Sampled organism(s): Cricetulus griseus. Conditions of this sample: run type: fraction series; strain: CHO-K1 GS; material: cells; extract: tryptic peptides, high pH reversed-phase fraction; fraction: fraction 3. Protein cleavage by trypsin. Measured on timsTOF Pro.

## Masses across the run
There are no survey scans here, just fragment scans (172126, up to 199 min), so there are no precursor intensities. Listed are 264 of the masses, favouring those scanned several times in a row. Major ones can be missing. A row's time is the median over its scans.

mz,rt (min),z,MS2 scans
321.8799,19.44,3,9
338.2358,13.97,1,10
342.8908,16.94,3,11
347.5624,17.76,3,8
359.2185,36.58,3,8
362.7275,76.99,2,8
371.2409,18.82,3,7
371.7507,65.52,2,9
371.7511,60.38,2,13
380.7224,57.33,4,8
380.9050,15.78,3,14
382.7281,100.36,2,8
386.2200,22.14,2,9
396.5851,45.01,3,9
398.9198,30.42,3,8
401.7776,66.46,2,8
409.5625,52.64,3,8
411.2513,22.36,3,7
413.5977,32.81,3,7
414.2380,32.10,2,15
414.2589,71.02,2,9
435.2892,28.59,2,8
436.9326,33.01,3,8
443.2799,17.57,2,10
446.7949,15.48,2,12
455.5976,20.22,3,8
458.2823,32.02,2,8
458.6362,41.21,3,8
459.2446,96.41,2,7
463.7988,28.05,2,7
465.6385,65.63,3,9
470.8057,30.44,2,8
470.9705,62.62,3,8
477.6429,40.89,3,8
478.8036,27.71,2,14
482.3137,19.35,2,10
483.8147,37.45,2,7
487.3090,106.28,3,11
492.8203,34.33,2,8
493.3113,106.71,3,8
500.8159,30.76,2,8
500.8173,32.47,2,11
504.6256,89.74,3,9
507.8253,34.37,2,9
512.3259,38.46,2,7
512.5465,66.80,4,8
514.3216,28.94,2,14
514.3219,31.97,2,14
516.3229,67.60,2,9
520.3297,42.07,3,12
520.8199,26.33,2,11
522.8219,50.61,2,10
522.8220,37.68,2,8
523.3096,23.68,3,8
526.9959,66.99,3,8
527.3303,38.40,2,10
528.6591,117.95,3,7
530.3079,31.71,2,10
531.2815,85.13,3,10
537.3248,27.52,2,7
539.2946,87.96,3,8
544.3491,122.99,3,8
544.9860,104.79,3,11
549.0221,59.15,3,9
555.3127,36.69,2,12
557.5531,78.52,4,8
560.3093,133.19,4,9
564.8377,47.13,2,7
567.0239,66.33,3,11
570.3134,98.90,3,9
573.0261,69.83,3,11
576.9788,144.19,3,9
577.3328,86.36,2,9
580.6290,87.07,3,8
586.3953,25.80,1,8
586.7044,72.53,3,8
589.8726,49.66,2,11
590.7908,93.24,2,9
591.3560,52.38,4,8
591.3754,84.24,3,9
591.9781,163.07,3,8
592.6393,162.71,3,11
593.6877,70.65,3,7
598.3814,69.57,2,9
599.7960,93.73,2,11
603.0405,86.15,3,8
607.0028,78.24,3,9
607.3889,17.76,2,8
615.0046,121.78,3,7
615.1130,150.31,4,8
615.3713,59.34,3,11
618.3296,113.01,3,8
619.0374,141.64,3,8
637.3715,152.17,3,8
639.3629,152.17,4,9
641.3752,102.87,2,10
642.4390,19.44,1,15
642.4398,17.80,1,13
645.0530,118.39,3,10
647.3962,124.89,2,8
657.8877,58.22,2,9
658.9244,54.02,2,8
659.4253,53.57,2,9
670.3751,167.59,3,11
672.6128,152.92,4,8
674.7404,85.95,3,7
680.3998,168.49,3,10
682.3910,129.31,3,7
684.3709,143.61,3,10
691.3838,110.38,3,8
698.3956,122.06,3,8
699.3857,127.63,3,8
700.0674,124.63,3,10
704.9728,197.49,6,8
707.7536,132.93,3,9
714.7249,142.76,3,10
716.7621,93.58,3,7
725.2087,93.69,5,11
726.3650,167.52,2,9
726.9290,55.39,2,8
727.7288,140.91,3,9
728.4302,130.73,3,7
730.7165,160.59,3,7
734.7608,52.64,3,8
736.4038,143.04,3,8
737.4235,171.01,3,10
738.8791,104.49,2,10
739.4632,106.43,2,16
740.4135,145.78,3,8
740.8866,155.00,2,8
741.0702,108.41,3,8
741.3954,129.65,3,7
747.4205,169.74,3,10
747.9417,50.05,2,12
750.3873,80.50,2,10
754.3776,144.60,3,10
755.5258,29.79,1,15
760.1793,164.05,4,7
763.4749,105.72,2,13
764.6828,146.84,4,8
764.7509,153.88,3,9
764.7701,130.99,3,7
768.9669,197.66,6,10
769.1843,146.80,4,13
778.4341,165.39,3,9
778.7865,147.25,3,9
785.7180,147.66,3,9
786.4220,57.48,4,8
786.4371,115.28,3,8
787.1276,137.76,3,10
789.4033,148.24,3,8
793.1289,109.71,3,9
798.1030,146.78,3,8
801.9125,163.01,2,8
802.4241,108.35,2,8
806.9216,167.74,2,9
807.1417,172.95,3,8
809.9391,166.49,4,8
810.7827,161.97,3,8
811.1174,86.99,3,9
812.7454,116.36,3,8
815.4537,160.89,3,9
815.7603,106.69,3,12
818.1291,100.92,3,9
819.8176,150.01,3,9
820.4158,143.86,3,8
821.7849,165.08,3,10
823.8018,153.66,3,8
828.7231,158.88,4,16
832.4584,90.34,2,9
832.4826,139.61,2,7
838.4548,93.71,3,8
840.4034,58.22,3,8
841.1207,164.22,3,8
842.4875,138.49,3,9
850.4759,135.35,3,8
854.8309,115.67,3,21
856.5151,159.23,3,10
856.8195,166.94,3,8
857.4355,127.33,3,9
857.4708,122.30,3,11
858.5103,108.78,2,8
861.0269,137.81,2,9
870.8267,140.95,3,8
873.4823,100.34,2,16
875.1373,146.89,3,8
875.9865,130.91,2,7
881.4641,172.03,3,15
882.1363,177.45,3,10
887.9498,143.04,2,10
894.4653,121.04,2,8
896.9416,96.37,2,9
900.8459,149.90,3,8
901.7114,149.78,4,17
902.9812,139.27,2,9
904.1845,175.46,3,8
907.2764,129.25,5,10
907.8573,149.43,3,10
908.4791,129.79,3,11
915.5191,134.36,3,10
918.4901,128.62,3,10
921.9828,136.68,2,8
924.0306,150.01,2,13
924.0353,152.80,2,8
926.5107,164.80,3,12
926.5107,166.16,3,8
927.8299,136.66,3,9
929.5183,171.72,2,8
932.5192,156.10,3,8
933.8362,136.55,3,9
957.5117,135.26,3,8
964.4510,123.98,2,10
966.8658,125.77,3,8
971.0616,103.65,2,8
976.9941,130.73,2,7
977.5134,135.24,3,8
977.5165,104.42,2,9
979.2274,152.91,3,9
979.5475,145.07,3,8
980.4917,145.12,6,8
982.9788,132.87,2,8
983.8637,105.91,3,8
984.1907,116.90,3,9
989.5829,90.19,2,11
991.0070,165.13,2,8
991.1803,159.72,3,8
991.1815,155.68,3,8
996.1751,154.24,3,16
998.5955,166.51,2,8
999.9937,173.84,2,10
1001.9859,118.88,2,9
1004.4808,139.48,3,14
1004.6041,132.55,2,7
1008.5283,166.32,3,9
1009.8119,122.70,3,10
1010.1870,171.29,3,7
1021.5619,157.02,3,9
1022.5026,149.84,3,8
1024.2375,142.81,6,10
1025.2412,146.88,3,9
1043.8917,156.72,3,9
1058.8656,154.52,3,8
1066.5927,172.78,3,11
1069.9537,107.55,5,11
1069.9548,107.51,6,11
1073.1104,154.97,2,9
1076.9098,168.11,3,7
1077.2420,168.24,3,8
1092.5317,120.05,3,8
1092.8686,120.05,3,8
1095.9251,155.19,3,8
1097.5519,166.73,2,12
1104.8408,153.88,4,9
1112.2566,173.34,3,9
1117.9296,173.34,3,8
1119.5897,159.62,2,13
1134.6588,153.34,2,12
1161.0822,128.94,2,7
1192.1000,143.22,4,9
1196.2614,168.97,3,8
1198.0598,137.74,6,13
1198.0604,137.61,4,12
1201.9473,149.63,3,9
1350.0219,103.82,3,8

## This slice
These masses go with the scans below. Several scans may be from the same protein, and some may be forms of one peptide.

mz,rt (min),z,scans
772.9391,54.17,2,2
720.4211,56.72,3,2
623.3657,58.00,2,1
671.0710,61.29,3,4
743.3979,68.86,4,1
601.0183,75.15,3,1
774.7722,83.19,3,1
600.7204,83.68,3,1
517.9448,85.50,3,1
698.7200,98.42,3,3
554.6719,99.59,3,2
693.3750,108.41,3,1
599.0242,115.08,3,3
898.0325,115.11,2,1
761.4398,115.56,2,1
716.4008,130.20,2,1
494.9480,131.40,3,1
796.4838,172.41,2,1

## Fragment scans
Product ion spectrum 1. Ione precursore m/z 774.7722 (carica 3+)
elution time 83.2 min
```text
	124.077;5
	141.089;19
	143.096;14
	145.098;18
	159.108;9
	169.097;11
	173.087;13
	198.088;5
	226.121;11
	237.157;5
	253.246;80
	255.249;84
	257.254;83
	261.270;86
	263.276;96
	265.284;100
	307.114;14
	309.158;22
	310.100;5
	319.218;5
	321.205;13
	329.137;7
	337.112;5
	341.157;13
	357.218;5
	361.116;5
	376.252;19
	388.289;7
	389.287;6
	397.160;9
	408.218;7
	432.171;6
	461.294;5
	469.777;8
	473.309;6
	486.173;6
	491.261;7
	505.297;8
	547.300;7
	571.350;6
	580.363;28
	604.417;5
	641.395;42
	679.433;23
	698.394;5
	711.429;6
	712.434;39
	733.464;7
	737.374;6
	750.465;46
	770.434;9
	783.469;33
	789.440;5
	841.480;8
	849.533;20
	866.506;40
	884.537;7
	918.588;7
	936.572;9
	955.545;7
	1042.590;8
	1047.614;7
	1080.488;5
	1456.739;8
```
Ranking:
  [TMTpro]-APPAAATASSEQSVAVK[TMTpro]E	90%
Fragment ions: 750.47 (y4+); 641.40 (b4+); 866.51 (b7-H2O+); 712.43 (b5+); 783.47 (b6+); 580.36 (y2+); 679.43 (y3+); 849.53 (y5+); 376.25 (b1+); 936.57 (y6+); 1042.59 (b9+); 1456.74 (b13-NH3+); 1047.61 (y7-NH3+); 955.55 (b8+); 432.17 (SSEQ internal); 473.31 (b2+)

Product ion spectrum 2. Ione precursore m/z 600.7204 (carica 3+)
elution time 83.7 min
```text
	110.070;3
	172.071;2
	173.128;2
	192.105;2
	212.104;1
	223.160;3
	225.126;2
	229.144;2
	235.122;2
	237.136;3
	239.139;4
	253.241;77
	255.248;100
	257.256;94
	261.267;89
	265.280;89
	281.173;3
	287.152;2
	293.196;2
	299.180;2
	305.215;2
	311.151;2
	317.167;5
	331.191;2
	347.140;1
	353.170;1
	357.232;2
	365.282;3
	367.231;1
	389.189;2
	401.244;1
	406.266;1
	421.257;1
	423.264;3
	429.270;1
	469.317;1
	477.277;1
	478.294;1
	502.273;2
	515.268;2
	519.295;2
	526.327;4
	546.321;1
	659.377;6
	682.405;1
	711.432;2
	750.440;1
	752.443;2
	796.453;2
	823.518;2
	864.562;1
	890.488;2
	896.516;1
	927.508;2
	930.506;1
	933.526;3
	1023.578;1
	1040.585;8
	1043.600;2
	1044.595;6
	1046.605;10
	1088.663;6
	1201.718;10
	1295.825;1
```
Ranking: no peptide assigned

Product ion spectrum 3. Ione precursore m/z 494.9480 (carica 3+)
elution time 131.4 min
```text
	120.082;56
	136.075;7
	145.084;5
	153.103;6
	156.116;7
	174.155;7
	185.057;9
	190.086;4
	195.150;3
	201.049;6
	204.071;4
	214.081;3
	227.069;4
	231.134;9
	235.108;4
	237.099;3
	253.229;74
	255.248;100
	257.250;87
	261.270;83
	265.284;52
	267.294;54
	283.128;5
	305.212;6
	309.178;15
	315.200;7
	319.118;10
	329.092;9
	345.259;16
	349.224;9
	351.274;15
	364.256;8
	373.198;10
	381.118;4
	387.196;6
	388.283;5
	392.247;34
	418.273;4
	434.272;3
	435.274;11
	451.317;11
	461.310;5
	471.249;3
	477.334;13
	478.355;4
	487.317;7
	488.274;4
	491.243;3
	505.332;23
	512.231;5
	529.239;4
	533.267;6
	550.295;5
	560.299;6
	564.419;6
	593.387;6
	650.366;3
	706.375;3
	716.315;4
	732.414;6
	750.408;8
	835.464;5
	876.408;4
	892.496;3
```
Ranking:
  [TMTpro]-SIPMTVDFIR	95%
Fragment ions: 120.08 (immonium F); 392.25 (b1+); 505.33 (b2+); 477.33 (a2+); 435.27 (y3+); 364.26 (a1+); 750.41 (y6+); 487.32 (b2-H2O+); 533.27 (y4-NH3+); 732.41 (y6-H2O+); 550.30 (y4+)

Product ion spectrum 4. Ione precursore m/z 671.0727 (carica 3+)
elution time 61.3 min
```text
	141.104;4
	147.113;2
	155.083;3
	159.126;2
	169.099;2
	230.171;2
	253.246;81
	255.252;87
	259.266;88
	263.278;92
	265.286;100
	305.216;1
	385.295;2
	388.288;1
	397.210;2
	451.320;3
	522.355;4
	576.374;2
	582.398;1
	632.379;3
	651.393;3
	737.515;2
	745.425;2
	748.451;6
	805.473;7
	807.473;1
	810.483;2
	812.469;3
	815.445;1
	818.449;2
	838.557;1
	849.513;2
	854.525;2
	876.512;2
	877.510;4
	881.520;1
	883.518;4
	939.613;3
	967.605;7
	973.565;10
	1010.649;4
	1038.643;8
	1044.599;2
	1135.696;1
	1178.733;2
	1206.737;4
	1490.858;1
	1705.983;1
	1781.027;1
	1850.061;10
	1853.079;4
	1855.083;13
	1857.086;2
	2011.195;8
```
Ranking:
  [TMTpro]-K[TMTpro]TEAPAGPEAK[TMTpro]	90%
Fragment ions: 973.57 (y7+); 1038.64 (b4+); 2011.20 (precursor+); 967.61 (b3+); 805.47 (y5+); 748.45 (y4+); 1010.65 (a4+); 1206.74 (b6+); 522.36 (y2+); 451.32 (y1+); 651.39 (y3+); 632.38 (b7++); 939.61 (a3+); 1044.60 (y8+); 1178.73 (a6+); 876.51 (y6+); 737.52 (b1+); 745.43 (b9++); 1135.70 (b5+); 838.56 (b2+); 305.22 (tag ion)

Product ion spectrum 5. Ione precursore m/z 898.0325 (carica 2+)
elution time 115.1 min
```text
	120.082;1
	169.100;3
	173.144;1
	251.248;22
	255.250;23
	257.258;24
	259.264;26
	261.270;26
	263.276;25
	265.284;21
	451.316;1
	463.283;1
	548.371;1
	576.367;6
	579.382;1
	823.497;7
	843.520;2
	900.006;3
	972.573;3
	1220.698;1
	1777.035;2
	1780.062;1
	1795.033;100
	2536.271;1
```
Ranking:
  [TMTpro]-GTLPAVEPFQK[TMTpro]	90%
Fragment ions: 823.50 (y4+); 576.37 (b3+); 972.57 (b7+); 843.52 (b6+); 120.08 (immonium F); 548.37 (a3+); 451.32 (y1+); 463.28 (b2+); 579.38 (y2+)

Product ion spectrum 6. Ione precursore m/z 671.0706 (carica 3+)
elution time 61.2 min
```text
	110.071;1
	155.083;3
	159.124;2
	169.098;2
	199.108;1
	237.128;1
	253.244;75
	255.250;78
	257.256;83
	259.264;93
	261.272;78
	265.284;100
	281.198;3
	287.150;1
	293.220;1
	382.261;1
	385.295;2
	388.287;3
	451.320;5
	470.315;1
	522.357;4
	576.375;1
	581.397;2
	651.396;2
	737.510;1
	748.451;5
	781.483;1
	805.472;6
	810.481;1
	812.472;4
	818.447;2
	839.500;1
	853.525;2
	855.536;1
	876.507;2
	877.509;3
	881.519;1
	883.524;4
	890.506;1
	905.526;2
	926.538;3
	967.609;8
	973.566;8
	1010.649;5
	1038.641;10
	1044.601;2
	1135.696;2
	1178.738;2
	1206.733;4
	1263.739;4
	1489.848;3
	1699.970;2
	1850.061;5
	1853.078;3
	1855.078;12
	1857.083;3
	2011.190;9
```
Same precursor as scan 4 and at about the same time. Shared peaks include that scan's y1+, y2+, y3+, y4+, y5+, y6+, y7+ and y8+.
Ranking:
  [TMTpro]-K[TMTpro]TEAPAGPEAK[TMTpro]	90%
Fragment ions: 1038.64 (b4+); 2011.19 (precursor+); 973.57 (y7+); 967.61 (b3+); 805.47 (y5+); 748.45 (y4+); 451.32 (y1+); 1010.65 (a4+); 522.36 (y2+); 1206.73 (b6+); 1263.74 (b7+); 1489.85 (b9+); 651.40 (y3+); 1044.60 (y8+); 1178.74 (a6+); 876.51 (y6+); 1135.70 (b5+); 737.51 (b1+)

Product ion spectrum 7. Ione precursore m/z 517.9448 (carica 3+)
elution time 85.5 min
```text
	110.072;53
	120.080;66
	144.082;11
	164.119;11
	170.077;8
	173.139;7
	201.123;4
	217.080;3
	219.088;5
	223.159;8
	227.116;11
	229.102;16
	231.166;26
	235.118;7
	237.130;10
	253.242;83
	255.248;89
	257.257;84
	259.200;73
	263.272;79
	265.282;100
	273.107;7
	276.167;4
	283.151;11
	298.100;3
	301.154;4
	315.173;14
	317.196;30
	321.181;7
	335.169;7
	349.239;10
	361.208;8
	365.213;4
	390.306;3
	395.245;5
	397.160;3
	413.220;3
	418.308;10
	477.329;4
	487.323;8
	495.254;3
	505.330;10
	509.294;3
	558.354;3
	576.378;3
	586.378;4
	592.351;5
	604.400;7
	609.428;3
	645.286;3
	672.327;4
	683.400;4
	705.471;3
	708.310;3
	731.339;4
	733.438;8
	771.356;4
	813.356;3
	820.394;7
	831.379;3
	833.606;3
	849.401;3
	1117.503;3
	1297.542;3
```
Ranking:
  [TMTpro]-ISVEFC[Carbamidomethyl]HVTR	90%
Fragment ions: 120.08 (immonium F); 110.07 (immonium H); 505.33 (b2+); 733.44 (b4+); 487.32 (b2-H2O+); 604.40 (b3+); 672.33 (y5+); 477.33 (a2+); 276.17 (y2+); 390.31 (a1+); 1117.50 (y9-NH3+)

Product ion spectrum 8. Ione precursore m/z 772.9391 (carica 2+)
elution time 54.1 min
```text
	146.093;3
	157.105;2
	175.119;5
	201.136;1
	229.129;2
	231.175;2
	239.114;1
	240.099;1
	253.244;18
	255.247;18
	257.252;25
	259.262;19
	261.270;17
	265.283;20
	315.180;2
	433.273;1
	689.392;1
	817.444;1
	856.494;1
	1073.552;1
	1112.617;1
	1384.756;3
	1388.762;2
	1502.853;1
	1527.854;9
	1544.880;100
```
Ranking:
  [TMTpro]-QQQQQQLLAR	90%
Fragment ions: 1544.88 (precursor+); 175.12 (y1+); 229.13 (y2-NH3+); 433.27 (b1+); 1073.55 (b6+); 1112.62 (y9+); 856.49 (y7+); 689.39 (b3+); 817.44 (b4+)

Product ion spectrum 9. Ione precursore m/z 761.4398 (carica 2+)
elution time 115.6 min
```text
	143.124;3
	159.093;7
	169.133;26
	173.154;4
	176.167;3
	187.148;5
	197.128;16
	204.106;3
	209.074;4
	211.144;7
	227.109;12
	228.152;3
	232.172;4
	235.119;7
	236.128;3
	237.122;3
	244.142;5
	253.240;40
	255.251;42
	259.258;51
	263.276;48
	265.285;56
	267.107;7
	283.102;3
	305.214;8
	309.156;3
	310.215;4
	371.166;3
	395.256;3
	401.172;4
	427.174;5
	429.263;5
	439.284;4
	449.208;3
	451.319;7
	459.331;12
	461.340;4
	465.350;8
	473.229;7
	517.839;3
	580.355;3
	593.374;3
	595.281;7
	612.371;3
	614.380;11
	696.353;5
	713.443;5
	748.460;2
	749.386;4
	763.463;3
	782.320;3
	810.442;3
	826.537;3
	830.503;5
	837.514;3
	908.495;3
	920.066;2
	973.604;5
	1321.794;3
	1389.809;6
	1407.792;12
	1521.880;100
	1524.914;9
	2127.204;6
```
Ranking:
  [TMTpro]-EDFLVYK[TMTpro]	90%
Fragment ions: 1521.88 (precursor+); 614.38 (y2+); 305.21 (tag ion); 451.32 (y1+); 696.35 (b3+); 973.60 (y5+); 713.44 (y3+); 908.50 (b5+); 826.54 (y4+)

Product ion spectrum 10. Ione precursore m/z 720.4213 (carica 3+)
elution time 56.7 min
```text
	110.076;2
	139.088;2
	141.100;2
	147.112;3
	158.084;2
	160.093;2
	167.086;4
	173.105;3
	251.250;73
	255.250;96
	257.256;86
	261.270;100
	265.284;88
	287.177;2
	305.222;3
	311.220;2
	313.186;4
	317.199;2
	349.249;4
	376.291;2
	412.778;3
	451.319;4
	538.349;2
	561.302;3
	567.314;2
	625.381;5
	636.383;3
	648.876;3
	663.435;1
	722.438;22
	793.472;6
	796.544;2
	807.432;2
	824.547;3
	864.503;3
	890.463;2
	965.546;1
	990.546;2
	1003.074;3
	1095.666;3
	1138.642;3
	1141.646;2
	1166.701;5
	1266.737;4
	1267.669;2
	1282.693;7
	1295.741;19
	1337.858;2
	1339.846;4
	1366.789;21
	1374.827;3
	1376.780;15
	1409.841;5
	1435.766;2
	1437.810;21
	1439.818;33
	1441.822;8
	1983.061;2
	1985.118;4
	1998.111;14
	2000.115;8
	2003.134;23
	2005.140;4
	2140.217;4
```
Ranking:
  [TMTpro]-SK[TMTpro]PSSAEAAPSSK[TMTpro]	99%
Fragment ions: 722.44 (y4+); 1437.81 (b9+); 1366.79 (b8+); 1295.74 (b7+); 793.47 (y5+); 625.38 (y3+); 1166.70 (b6+); 451.32 (y1+); 412.78 (b2++); 1095.67 (b5+); 824.55 (b2+); 864.50 (y6+); 538.35 (y2+); 567.31 (y9-H2O++); 796.54 (a2+)

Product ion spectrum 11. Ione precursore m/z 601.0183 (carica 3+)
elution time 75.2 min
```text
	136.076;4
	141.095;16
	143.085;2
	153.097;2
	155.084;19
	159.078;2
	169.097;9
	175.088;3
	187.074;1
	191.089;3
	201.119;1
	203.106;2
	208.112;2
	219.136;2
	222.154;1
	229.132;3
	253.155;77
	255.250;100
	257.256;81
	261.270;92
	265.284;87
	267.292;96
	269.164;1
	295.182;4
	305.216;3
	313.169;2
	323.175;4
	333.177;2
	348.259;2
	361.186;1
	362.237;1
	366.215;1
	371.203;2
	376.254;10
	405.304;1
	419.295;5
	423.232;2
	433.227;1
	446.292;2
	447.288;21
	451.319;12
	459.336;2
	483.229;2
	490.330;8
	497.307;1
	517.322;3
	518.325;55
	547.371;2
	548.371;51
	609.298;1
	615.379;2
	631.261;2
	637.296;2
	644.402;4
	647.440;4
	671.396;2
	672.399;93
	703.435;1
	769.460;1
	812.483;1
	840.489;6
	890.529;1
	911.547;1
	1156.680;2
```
Ranking:
  [TMTpro]-AAAPGPAAGGEVPK[TMTpro]	99%
Fragment ions: 672.40 (b5+); 518.33 (b3+); 548.37 (y2+); 447.29 (b2+); 451.32 (y1+); 376.25 (b1+); 490.33 (a3+); 840.49 (b7+); 419.30 (a2+); 644.40 (a5+); 647.44 (y3+); 305.22 (tag ion); 615.38 (b4+); 348.26 (a1+); 890.53 (y6+)

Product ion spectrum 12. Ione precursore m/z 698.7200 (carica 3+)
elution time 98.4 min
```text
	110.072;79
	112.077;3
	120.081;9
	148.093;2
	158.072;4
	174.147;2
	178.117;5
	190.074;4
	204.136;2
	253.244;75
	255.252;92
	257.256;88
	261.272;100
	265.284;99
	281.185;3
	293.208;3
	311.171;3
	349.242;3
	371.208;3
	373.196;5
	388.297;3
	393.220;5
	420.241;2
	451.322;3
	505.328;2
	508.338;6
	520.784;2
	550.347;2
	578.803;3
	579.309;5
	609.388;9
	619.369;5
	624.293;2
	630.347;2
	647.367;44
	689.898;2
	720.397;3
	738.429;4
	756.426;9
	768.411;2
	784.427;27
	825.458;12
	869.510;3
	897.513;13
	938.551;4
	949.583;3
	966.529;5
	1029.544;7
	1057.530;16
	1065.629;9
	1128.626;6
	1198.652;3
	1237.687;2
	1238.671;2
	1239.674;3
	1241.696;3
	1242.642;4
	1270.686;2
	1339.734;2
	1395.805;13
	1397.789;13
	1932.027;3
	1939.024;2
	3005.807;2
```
Ranking:
  [TMTpro]-DLNHIC[Carbamidomethyl]VISETGK[TMTpro]	99%
Fragment ions: 110.07 (immonium H); 647.37 (b3+); 784.43 (b4+); 1057.53 (b6+); 897.51 (b5+); 825.46 (y5+); 756.43 (a4+); 609.39 (y3+); 1029.54 (a6+); 508.34 (y2+); 619.37 (a3+); 579.31 (b7++ isotope); 938.55 (y6+); 738.43 (y4+); 578.80 (b7++); 451.32 (y1+); 869.51 (a5+); 420.24 (b1+); 630.35 (b3-NH3+); 505.33 (a2+)

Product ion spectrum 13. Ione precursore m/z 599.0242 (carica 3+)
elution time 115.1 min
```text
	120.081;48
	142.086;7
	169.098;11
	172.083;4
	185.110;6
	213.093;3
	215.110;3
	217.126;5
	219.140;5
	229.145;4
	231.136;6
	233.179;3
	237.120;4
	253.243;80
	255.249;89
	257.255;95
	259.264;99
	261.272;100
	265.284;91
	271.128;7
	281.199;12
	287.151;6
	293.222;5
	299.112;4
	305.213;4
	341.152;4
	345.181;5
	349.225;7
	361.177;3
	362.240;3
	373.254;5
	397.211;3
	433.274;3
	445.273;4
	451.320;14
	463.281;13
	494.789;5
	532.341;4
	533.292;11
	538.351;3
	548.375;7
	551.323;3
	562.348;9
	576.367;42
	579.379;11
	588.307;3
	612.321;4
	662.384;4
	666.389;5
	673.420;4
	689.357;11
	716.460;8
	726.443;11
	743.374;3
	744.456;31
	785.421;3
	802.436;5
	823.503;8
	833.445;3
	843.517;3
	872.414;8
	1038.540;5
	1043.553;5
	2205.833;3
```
The same neutral mass as scan 5, at another charge and at about the same time. Recurring here: that scan's b2+, b3+, b6+, y1+, y2+ and y4+.
Ranking:
  [TMTpro]-GTLPAVEPFQK[TMTpro]	99%
Fragment ions: 120.08 (immonium F); 576.37 (b3+); 744.46 (b5+); 451.32 (y1+); 463.28 (b2+); 579.38 (y2+); 726.44 (y3+); 562.35 (y2-NH3+); 716.46 (a5+); 823.50 (y4+); 548.38 (a3+); 305.21 (tag ion); 673.42 (b4+); 445.27 (b2-H2O+); 397.21 (PAVE internal); 362.24 (b1+); 843.52 (b6+)

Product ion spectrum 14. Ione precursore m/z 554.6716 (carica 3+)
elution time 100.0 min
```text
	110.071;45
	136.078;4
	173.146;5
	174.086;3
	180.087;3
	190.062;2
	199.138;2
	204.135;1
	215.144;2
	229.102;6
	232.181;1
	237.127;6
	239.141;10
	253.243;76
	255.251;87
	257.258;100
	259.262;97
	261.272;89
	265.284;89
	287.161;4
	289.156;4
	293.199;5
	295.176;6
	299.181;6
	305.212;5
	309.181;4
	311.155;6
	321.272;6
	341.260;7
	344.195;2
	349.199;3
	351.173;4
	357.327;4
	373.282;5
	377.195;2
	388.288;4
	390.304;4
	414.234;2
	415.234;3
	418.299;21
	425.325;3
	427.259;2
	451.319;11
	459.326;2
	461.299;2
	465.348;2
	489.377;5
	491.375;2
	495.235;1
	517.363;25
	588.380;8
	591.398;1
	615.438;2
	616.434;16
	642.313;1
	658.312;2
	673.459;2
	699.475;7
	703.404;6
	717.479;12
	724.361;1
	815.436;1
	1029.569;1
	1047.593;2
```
Ranking:
  [TMTpro]-LVVTLEDHK[TMTpro]	99%
Fragment ions: 110.07 (immonium H); 517.36 (b2+); 418.30 (b1+); 616.43 (b3+); 717.48 (b4+); 451.32 (y1+); 588.38 (y2+); 699.48 (b4-H2O+); 703.40 (y3+); 305.21 (tag ion); 489.38 (a2+); 390.30 (a1+); 815.44 (y4-NH3+); 1029.57 (y6-NH3+)

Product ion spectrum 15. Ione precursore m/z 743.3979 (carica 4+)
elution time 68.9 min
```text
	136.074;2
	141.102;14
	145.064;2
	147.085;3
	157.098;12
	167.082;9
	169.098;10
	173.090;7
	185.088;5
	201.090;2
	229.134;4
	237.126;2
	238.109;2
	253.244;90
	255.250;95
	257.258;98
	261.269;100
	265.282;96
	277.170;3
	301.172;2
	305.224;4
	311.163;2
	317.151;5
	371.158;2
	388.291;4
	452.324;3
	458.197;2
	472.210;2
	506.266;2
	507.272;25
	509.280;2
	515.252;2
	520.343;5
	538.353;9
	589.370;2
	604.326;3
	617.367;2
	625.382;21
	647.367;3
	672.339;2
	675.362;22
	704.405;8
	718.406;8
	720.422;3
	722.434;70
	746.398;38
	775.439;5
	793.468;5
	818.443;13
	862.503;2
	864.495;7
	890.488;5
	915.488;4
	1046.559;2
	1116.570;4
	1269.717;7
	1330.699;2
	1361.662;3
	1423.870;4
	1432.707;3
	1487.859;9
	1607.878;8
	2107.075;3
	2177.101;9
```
Relative to scan 10, the neutral mass is about 811.32 Da heavier. Shared peaks include scan 10's y2+, y3+, y4+ and y5+. Moved by the same mass, divided by the ion's charge: scan 10's b2++ to 818.44 (b11++ here), b7+ to 2107.08 (b16+ here).
Ranking:
  [TMTpro]-SDPAAPASDSK[TMTpro]PSSAEAAPSSK[TMTpro]	99%
Fragment ions: 722.43 (y4+); 746.40 (b5+); 507.27 (b2+); 675.36 (b4+); 625.38 (y3+); 818.44 (b11++); 538.35 (y2+); 718.41 (a5+); 793.47 (y5+); 890.49 (PASDSK[TMTpro] internal); 520.34 (y2-H2O+); 647.37 (a4+); 2107.08 (b16+); 604.33 (b3+); 371.16 (PASD internal)

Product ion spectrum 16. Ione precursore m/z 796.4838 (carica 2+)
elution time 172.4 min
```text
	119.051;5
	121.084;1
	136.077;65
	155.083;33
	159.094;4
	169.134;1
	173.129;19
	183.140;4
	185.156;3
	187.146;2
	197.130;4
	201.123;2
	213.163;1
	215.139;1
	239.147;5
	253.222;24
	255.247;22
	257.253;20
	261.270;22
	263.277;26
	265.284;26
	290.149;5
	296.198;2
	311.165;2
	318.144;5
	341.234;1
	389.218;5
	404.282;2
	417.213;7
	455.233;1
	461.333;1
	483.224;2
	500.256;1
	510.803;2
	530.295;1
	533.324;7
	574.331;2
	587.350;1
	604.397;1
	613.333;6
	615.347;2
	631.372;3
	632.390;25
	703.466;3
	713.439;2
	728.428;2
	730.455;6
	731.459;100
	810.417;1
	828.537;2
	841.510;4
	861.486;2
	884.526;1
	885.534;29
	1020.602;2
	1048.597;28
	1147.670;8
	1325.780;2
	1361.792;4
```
Ranking:
  [TMTpro]-VEVVPGYVITVL	99%
Fragment ions: 731.46 (b4+); 136.08 (immonium Y); 155.08 (PG internal); 885.53 (b6+); 1048.60 (b7+); 632.39 (b3+); 173.13 (TV-CO internal); 1147.67 (b8+); 417.21 (VPGY internal); 533.32 (b2+); 318.14 (PGY internal); 1361.79 (b10+); 197.13 (VP internal); 703.47 (a4+); 201.12 (TV internal); 404.28 (b1+); 1020.60 (a7+); 296.20 (VVP internal); 530.30 (PGYVI internal); 604.40 (a3+); 169.13 (VP-CO internal); 215.14 (IT internal)

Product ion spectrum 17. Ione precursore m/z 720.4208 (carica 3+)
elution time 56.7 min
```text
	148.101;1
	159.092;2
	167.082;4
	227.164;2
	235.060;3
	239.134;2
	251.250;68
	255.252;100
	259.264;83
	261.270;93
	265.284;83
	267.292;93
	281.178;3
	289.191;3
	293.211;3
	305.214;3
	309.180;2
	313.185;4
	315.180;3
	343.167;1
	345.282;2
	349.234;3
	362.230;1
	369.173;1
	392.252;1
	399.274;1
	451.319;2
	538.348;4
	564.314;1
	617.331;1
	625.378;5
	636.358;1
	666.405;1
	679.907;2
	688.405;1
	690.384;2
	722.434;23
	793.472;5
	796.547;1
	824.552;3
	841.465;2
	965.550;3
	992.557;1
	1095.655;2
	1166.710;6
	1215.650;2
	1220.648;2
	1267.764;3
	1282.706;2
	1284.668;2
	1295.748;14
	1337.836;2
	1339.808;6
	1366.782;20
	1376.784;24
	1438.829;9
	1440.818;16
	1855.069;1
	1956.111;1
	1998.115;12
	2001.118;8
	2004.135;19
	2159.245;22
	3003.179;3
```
The same precursor as scan 10 and at about the same time. Recurring here: scan 10's b6+, b7+, b8+, y1+, y2+, y3+, y4+ and y5+.
Ranking:
  [TMTpro]-SK[TMTpro]PSSAEAAPSSK[TMTpro]	90%
Fragment ions: 722.43 (y4+); 2159.25 (precursor+); 1366.78 (b8+); 1295.75 (b7+); 1166.71 (b6+); 625.38 (y3+); 793.47 (y5+); 538.35 (y2+); 824.55 (b2+); 305.21 (tag ion); 1095.66 (b5+); 1220.65 (y10-H2O+); 451.32 (y1+); 796.55 (a2+); 392.25 (b1+)

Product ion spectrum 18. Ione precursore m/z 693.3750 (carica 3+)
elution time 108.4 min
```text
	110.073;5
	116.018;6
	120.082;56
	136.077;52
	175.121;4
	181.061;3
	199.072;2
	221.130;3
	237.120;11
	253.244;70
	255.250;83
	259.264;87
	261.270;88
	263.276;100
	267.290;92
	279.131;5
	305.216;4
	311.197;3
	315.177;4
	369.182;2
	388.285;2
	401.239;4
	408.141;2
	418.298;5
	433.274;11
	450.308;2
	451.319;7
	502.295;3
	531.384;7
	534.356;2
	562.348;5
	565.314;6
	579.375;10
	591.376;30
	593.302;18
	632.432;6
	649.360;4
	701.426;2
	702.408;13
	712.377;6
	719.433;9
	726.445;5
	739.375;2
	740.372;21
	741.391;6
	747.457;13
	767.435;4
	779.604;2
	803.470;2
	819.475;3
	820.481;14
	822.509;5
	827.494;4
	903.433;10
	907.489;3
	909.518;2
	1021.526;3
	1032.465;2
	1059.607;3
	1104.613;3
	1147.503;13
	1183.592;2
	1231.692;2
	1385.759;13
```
Ranking:
  [TMTpro]-LLTDC[Carbamidomethyl]NTETFQK[TMTpro]	90%
Fragment ions: 120.08 (immonium F); 747.46 (b4+); 579.38 (y2+); 531.38 (b2+); 451.32 (y1+); 632.43 (b3+); 726.45 (y3+); 418.30 (b1+); 562.35 (y2-NH3+); 827.49 (y4+); 305.22 (tag ion); 907.49 (b5+); 1021.53 (b6+)

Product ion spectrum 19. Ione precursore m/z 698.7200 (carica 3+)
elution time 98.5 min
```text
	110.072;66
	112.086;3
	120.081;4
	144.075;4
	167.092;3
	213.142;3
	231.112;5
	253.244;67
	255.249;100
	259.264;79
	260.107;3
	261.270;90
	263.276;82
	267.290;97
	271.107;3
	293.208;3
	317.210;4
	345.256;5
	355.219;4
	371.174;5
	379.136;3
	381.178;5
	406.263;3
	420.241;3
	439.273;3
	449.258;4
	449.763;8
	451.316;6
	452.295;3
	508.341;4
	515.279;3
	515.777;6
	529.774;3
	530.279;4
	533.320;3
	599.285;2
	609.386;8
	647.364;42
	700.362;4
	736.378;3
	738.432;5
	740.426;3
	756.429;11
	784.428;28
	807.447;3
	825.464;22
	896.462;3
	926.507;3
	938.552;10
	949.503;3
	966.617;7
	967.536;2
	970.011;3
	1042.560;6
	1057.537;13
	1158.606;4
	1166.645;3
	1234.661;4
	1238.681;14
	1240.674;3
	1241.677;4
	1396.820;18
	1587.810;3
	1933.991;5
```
Same precursor as scan 12 and at about the same time. Shared peaks include that scan's b4+, b6+, y1+, y2+, y3+, y4+, y5+ and y6+.
Ranking:
  [TMTpro]-DLNHIC[Carbamidomethyl]VISETGK[TMTpro]	99%
Fragment ions: 110.07 (immonium H); 647.36 (b3+); 784.43 (b4+); 825.46 (y5+); 1057.54 (b6+); 756.43 (a4+); 938.55 (y6+); 609.39 (y3+); 451.32 (y1+); 738.43 (y4+); 449.26 (b5++); 508.34 (y2+); 807.45 (y5-H2O+); 533.32 (b2+); 420.24 (b1+)

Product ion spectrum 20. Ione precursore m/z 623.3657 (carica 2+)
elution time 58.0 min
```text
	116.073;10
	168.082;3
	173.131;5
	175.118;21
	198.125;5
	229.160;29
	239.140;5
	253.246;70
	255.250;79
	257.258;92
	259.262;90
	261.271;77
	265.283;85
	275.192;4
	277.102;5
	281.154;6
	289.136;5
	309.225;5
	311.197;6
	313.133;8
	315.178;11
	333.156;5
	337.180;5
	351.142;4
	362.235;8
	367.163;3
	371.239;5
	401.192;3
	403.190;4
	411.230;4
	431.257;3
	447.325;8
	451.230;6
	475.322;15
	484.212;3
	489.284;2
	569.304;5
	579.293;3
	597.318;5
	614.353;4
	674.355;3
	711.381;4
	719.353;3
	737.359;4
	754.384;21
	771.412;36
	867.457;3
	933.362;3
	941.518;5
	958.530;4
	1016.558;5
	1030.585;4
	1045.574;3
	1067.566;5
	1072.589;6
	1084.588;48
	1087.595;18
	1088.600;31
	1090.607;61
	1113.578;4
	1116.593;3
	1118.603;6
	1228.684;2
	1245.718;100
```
Ranking:
  [TMTpro]-GIPQGSNIR	90%
Fragment ions: 1245.72 (precursor+); 771.41 (y7+); 175.12 (y1+); 754.38 (y7-NH3+); 475.32 (b2+); 447.33 (a2+); 362.24 (b1+); 941.52 (b7-NH3+); 958.53 (b7+); 614.35 (precursor-H2O++); 867.46 (y8-NH3+); 674.36 (y6+); 489.28 (y4+)

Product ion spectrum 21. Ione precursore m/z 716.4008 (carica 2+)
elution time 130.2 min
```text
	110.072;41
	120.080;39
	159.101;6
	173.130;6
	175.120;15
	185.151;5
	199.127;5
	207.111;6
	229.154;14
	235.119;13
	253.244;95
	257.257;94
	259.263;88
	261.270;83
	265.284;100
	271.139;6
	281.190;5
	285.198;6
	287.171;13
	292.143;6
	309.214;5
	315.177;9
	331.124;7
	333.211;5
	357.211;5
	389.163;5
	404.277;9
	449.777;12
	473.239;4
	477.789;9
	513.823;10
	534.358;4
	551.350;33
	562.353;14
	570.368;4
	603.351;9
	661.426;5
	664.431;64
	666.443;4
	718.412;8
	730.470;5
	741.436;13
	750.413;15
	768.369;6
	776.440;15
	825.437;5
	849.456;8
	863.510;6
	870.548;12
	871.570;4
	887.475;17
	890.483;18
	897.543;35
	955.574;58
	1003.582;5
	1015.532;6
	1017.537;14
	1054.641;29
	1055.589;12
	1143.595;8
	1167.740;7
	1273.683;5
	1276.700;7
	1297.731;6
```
Ranking:
  [TMTpro]-VFIPHGVIMD	99%
Fragment ions: 664.43 (b3+); 955.57 (b6+); 110.07 (immonium H); 120.08 (immonium F); 551.35 (b2+); 1054.64 (b7+); 449.78 (b5++); 404.28 (b1+); 1167.74 (b8+); 768.37 (y7+)

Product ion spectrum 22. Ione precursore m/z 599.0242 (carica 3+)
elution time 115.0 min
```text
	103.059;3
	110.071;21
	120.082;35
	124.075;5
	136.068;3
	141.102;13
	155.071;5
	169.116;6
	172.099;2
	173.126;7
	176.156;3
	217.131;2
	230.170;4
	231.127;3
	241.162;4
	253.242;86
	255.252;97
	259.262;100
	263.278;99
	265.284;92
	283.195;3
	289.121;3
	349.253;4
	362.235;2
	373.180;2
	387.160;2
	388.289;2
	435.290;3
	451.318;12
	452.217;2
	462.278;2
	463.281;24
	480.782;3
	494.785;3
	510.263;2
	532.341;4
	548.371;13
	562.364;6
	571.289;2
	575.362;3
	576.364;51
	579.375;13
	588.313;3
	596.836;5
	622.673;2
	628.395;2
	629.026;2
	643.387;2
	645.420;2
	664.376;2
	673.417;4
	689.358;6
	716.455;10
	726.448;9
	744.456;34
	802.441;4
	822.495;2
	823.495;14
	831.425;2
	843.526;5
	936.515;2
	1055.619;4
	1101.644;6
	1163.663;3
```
The same precursor as scan 13 and at about the same time. Shared peaks include scan 13's b3+, b4+, b5+, b6+, y1+, y2+, y3+ and y4+.
Ranking:
  [TMTpro]-GTLPAVEPFQK[TMTpro]	99%
Fragment ions: 576.36 (b3+); 120.08 (immonium F); 744.46 (b5+); 463.28 (b2+); 823.50 (y4+); 579.38 (y2+); 548.37 (a3+); 451.32 (y1+); 716.46 (a5+); 726.45 (y3+); 843.53 (b6+); 673.42 (b4+); 435.29 (a2+); 362.24 (b1+); 645.42 (a4+)

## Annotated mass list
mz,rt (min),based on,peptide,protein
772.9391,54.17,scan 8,[TMTpro]-QQQQQQLLAR,Golim4
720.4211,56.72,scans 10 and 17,[TMTpro]-SK[TMTpro]PSSAEAAPSSK[TMTpro],"Brain abundant, membrane attached signal protein 1 (A0A8C2LTY0)"
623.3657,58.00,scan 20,[TMTpro]-GIPQGSNIR,Golim4
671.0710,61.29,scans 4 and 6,[TMTpro]-K[TMTpro]TEAPAGPEAK[TMTpro],"Brain abundant, membrane attached signal protein 1 (A0A8C2LTY0)"
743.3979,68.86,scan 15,[TMTpro]-SDPAAPASDSK[TMTpro]PSSAEAAPSSK[TMTpro],"Brain abundant, membrane attached signal protein 1 (A0A8C2LTY0)"
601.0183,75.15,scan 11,[TMTpro]-AAAPGPAAGGEVPK[TMTpro],"Brain abundant, membrane attached signal protein 1 (A0A8C2LTY0)"
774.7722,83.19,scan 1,[TMTpro]-APPAAATASSEQSVAVK[TMTpro]E,"Brain abundant, membrane attached signal protein 1 (A0A8C2LTY0)"
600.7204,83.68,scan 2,unknown,-
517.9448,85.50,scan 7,[TMTpro]-ISVEFC[Carbamidomethyl]HVTR,Vps53
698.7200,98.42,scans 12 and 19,[TMTpro]-DLNHIC[Carbamidomethyl]VISETGK[TMTpro],HPRT1
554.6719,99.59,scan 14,[TMTpro]-LVVTLEDHK[TMTpro],Golim4
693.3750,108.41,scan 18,[TMTpro]-LLTDC[Carbamidomethyl]NTETFQK[TMTpro],Vps53
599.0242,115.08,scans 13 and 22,[TMTpro]-GTLPAVEPFQK[TMTpro],DNA-directed RNA polymerases I and III subunit RPAC2 (A0A8C2MRR7)
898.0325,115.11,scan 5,[TMTpro]-GTLPAVEPFQK[TMTpro],DNA-directed RNA polymerases I and III subunit RPAC2 (A0A8C2MRR7)
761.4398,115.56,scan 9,[TMTpro]-EDFLVYK[TMTpro],Golim4
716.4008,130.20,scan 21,[TMTpro]-VFIPHGVIMD,HPRT1
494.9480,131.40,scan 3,[TMTpro]-SIPMTVDFIR,HPRT1
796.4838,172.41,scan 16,[TMTpro]-VEVVPGYVITVL,N-acyl-aliphatic-L-amino acid amidohydrolase (A0A9J7FXR7)

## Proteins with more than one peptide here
- Scans 1, 4, 6, 10, 11, 15 and 17: 5 peptides of Brain abundant, membrane attached signal protein 1 (LOC113833947, A0A8C2LTY0). These scans cover residues 113-126, 150-182 and 215-232 of its 232 residues.
- Scans 3, 12, 19 and 21: 3 peptides of Hypoxanthine-guanine phosphoribosyltransferase (HPRT1, P00494). These scans cover residues 35-44, 92-101 and 201-213 of its 218 residues.
- Scans 7 and 18: 2 peptides of Vacuolar protein sorting-associated protein 53 homolog (Vps53, G3HTG4). These scans cover residues 316-325 and 760-771 of its 832 residues.
- Scans 8, 9, 14 and 20: 4 peptides of Golgi integral membrane protein 4 (Golim4, G3HQ97). These scans cover residues 87-93, 213-221, 263-271 and 441-450 of its 687 residues.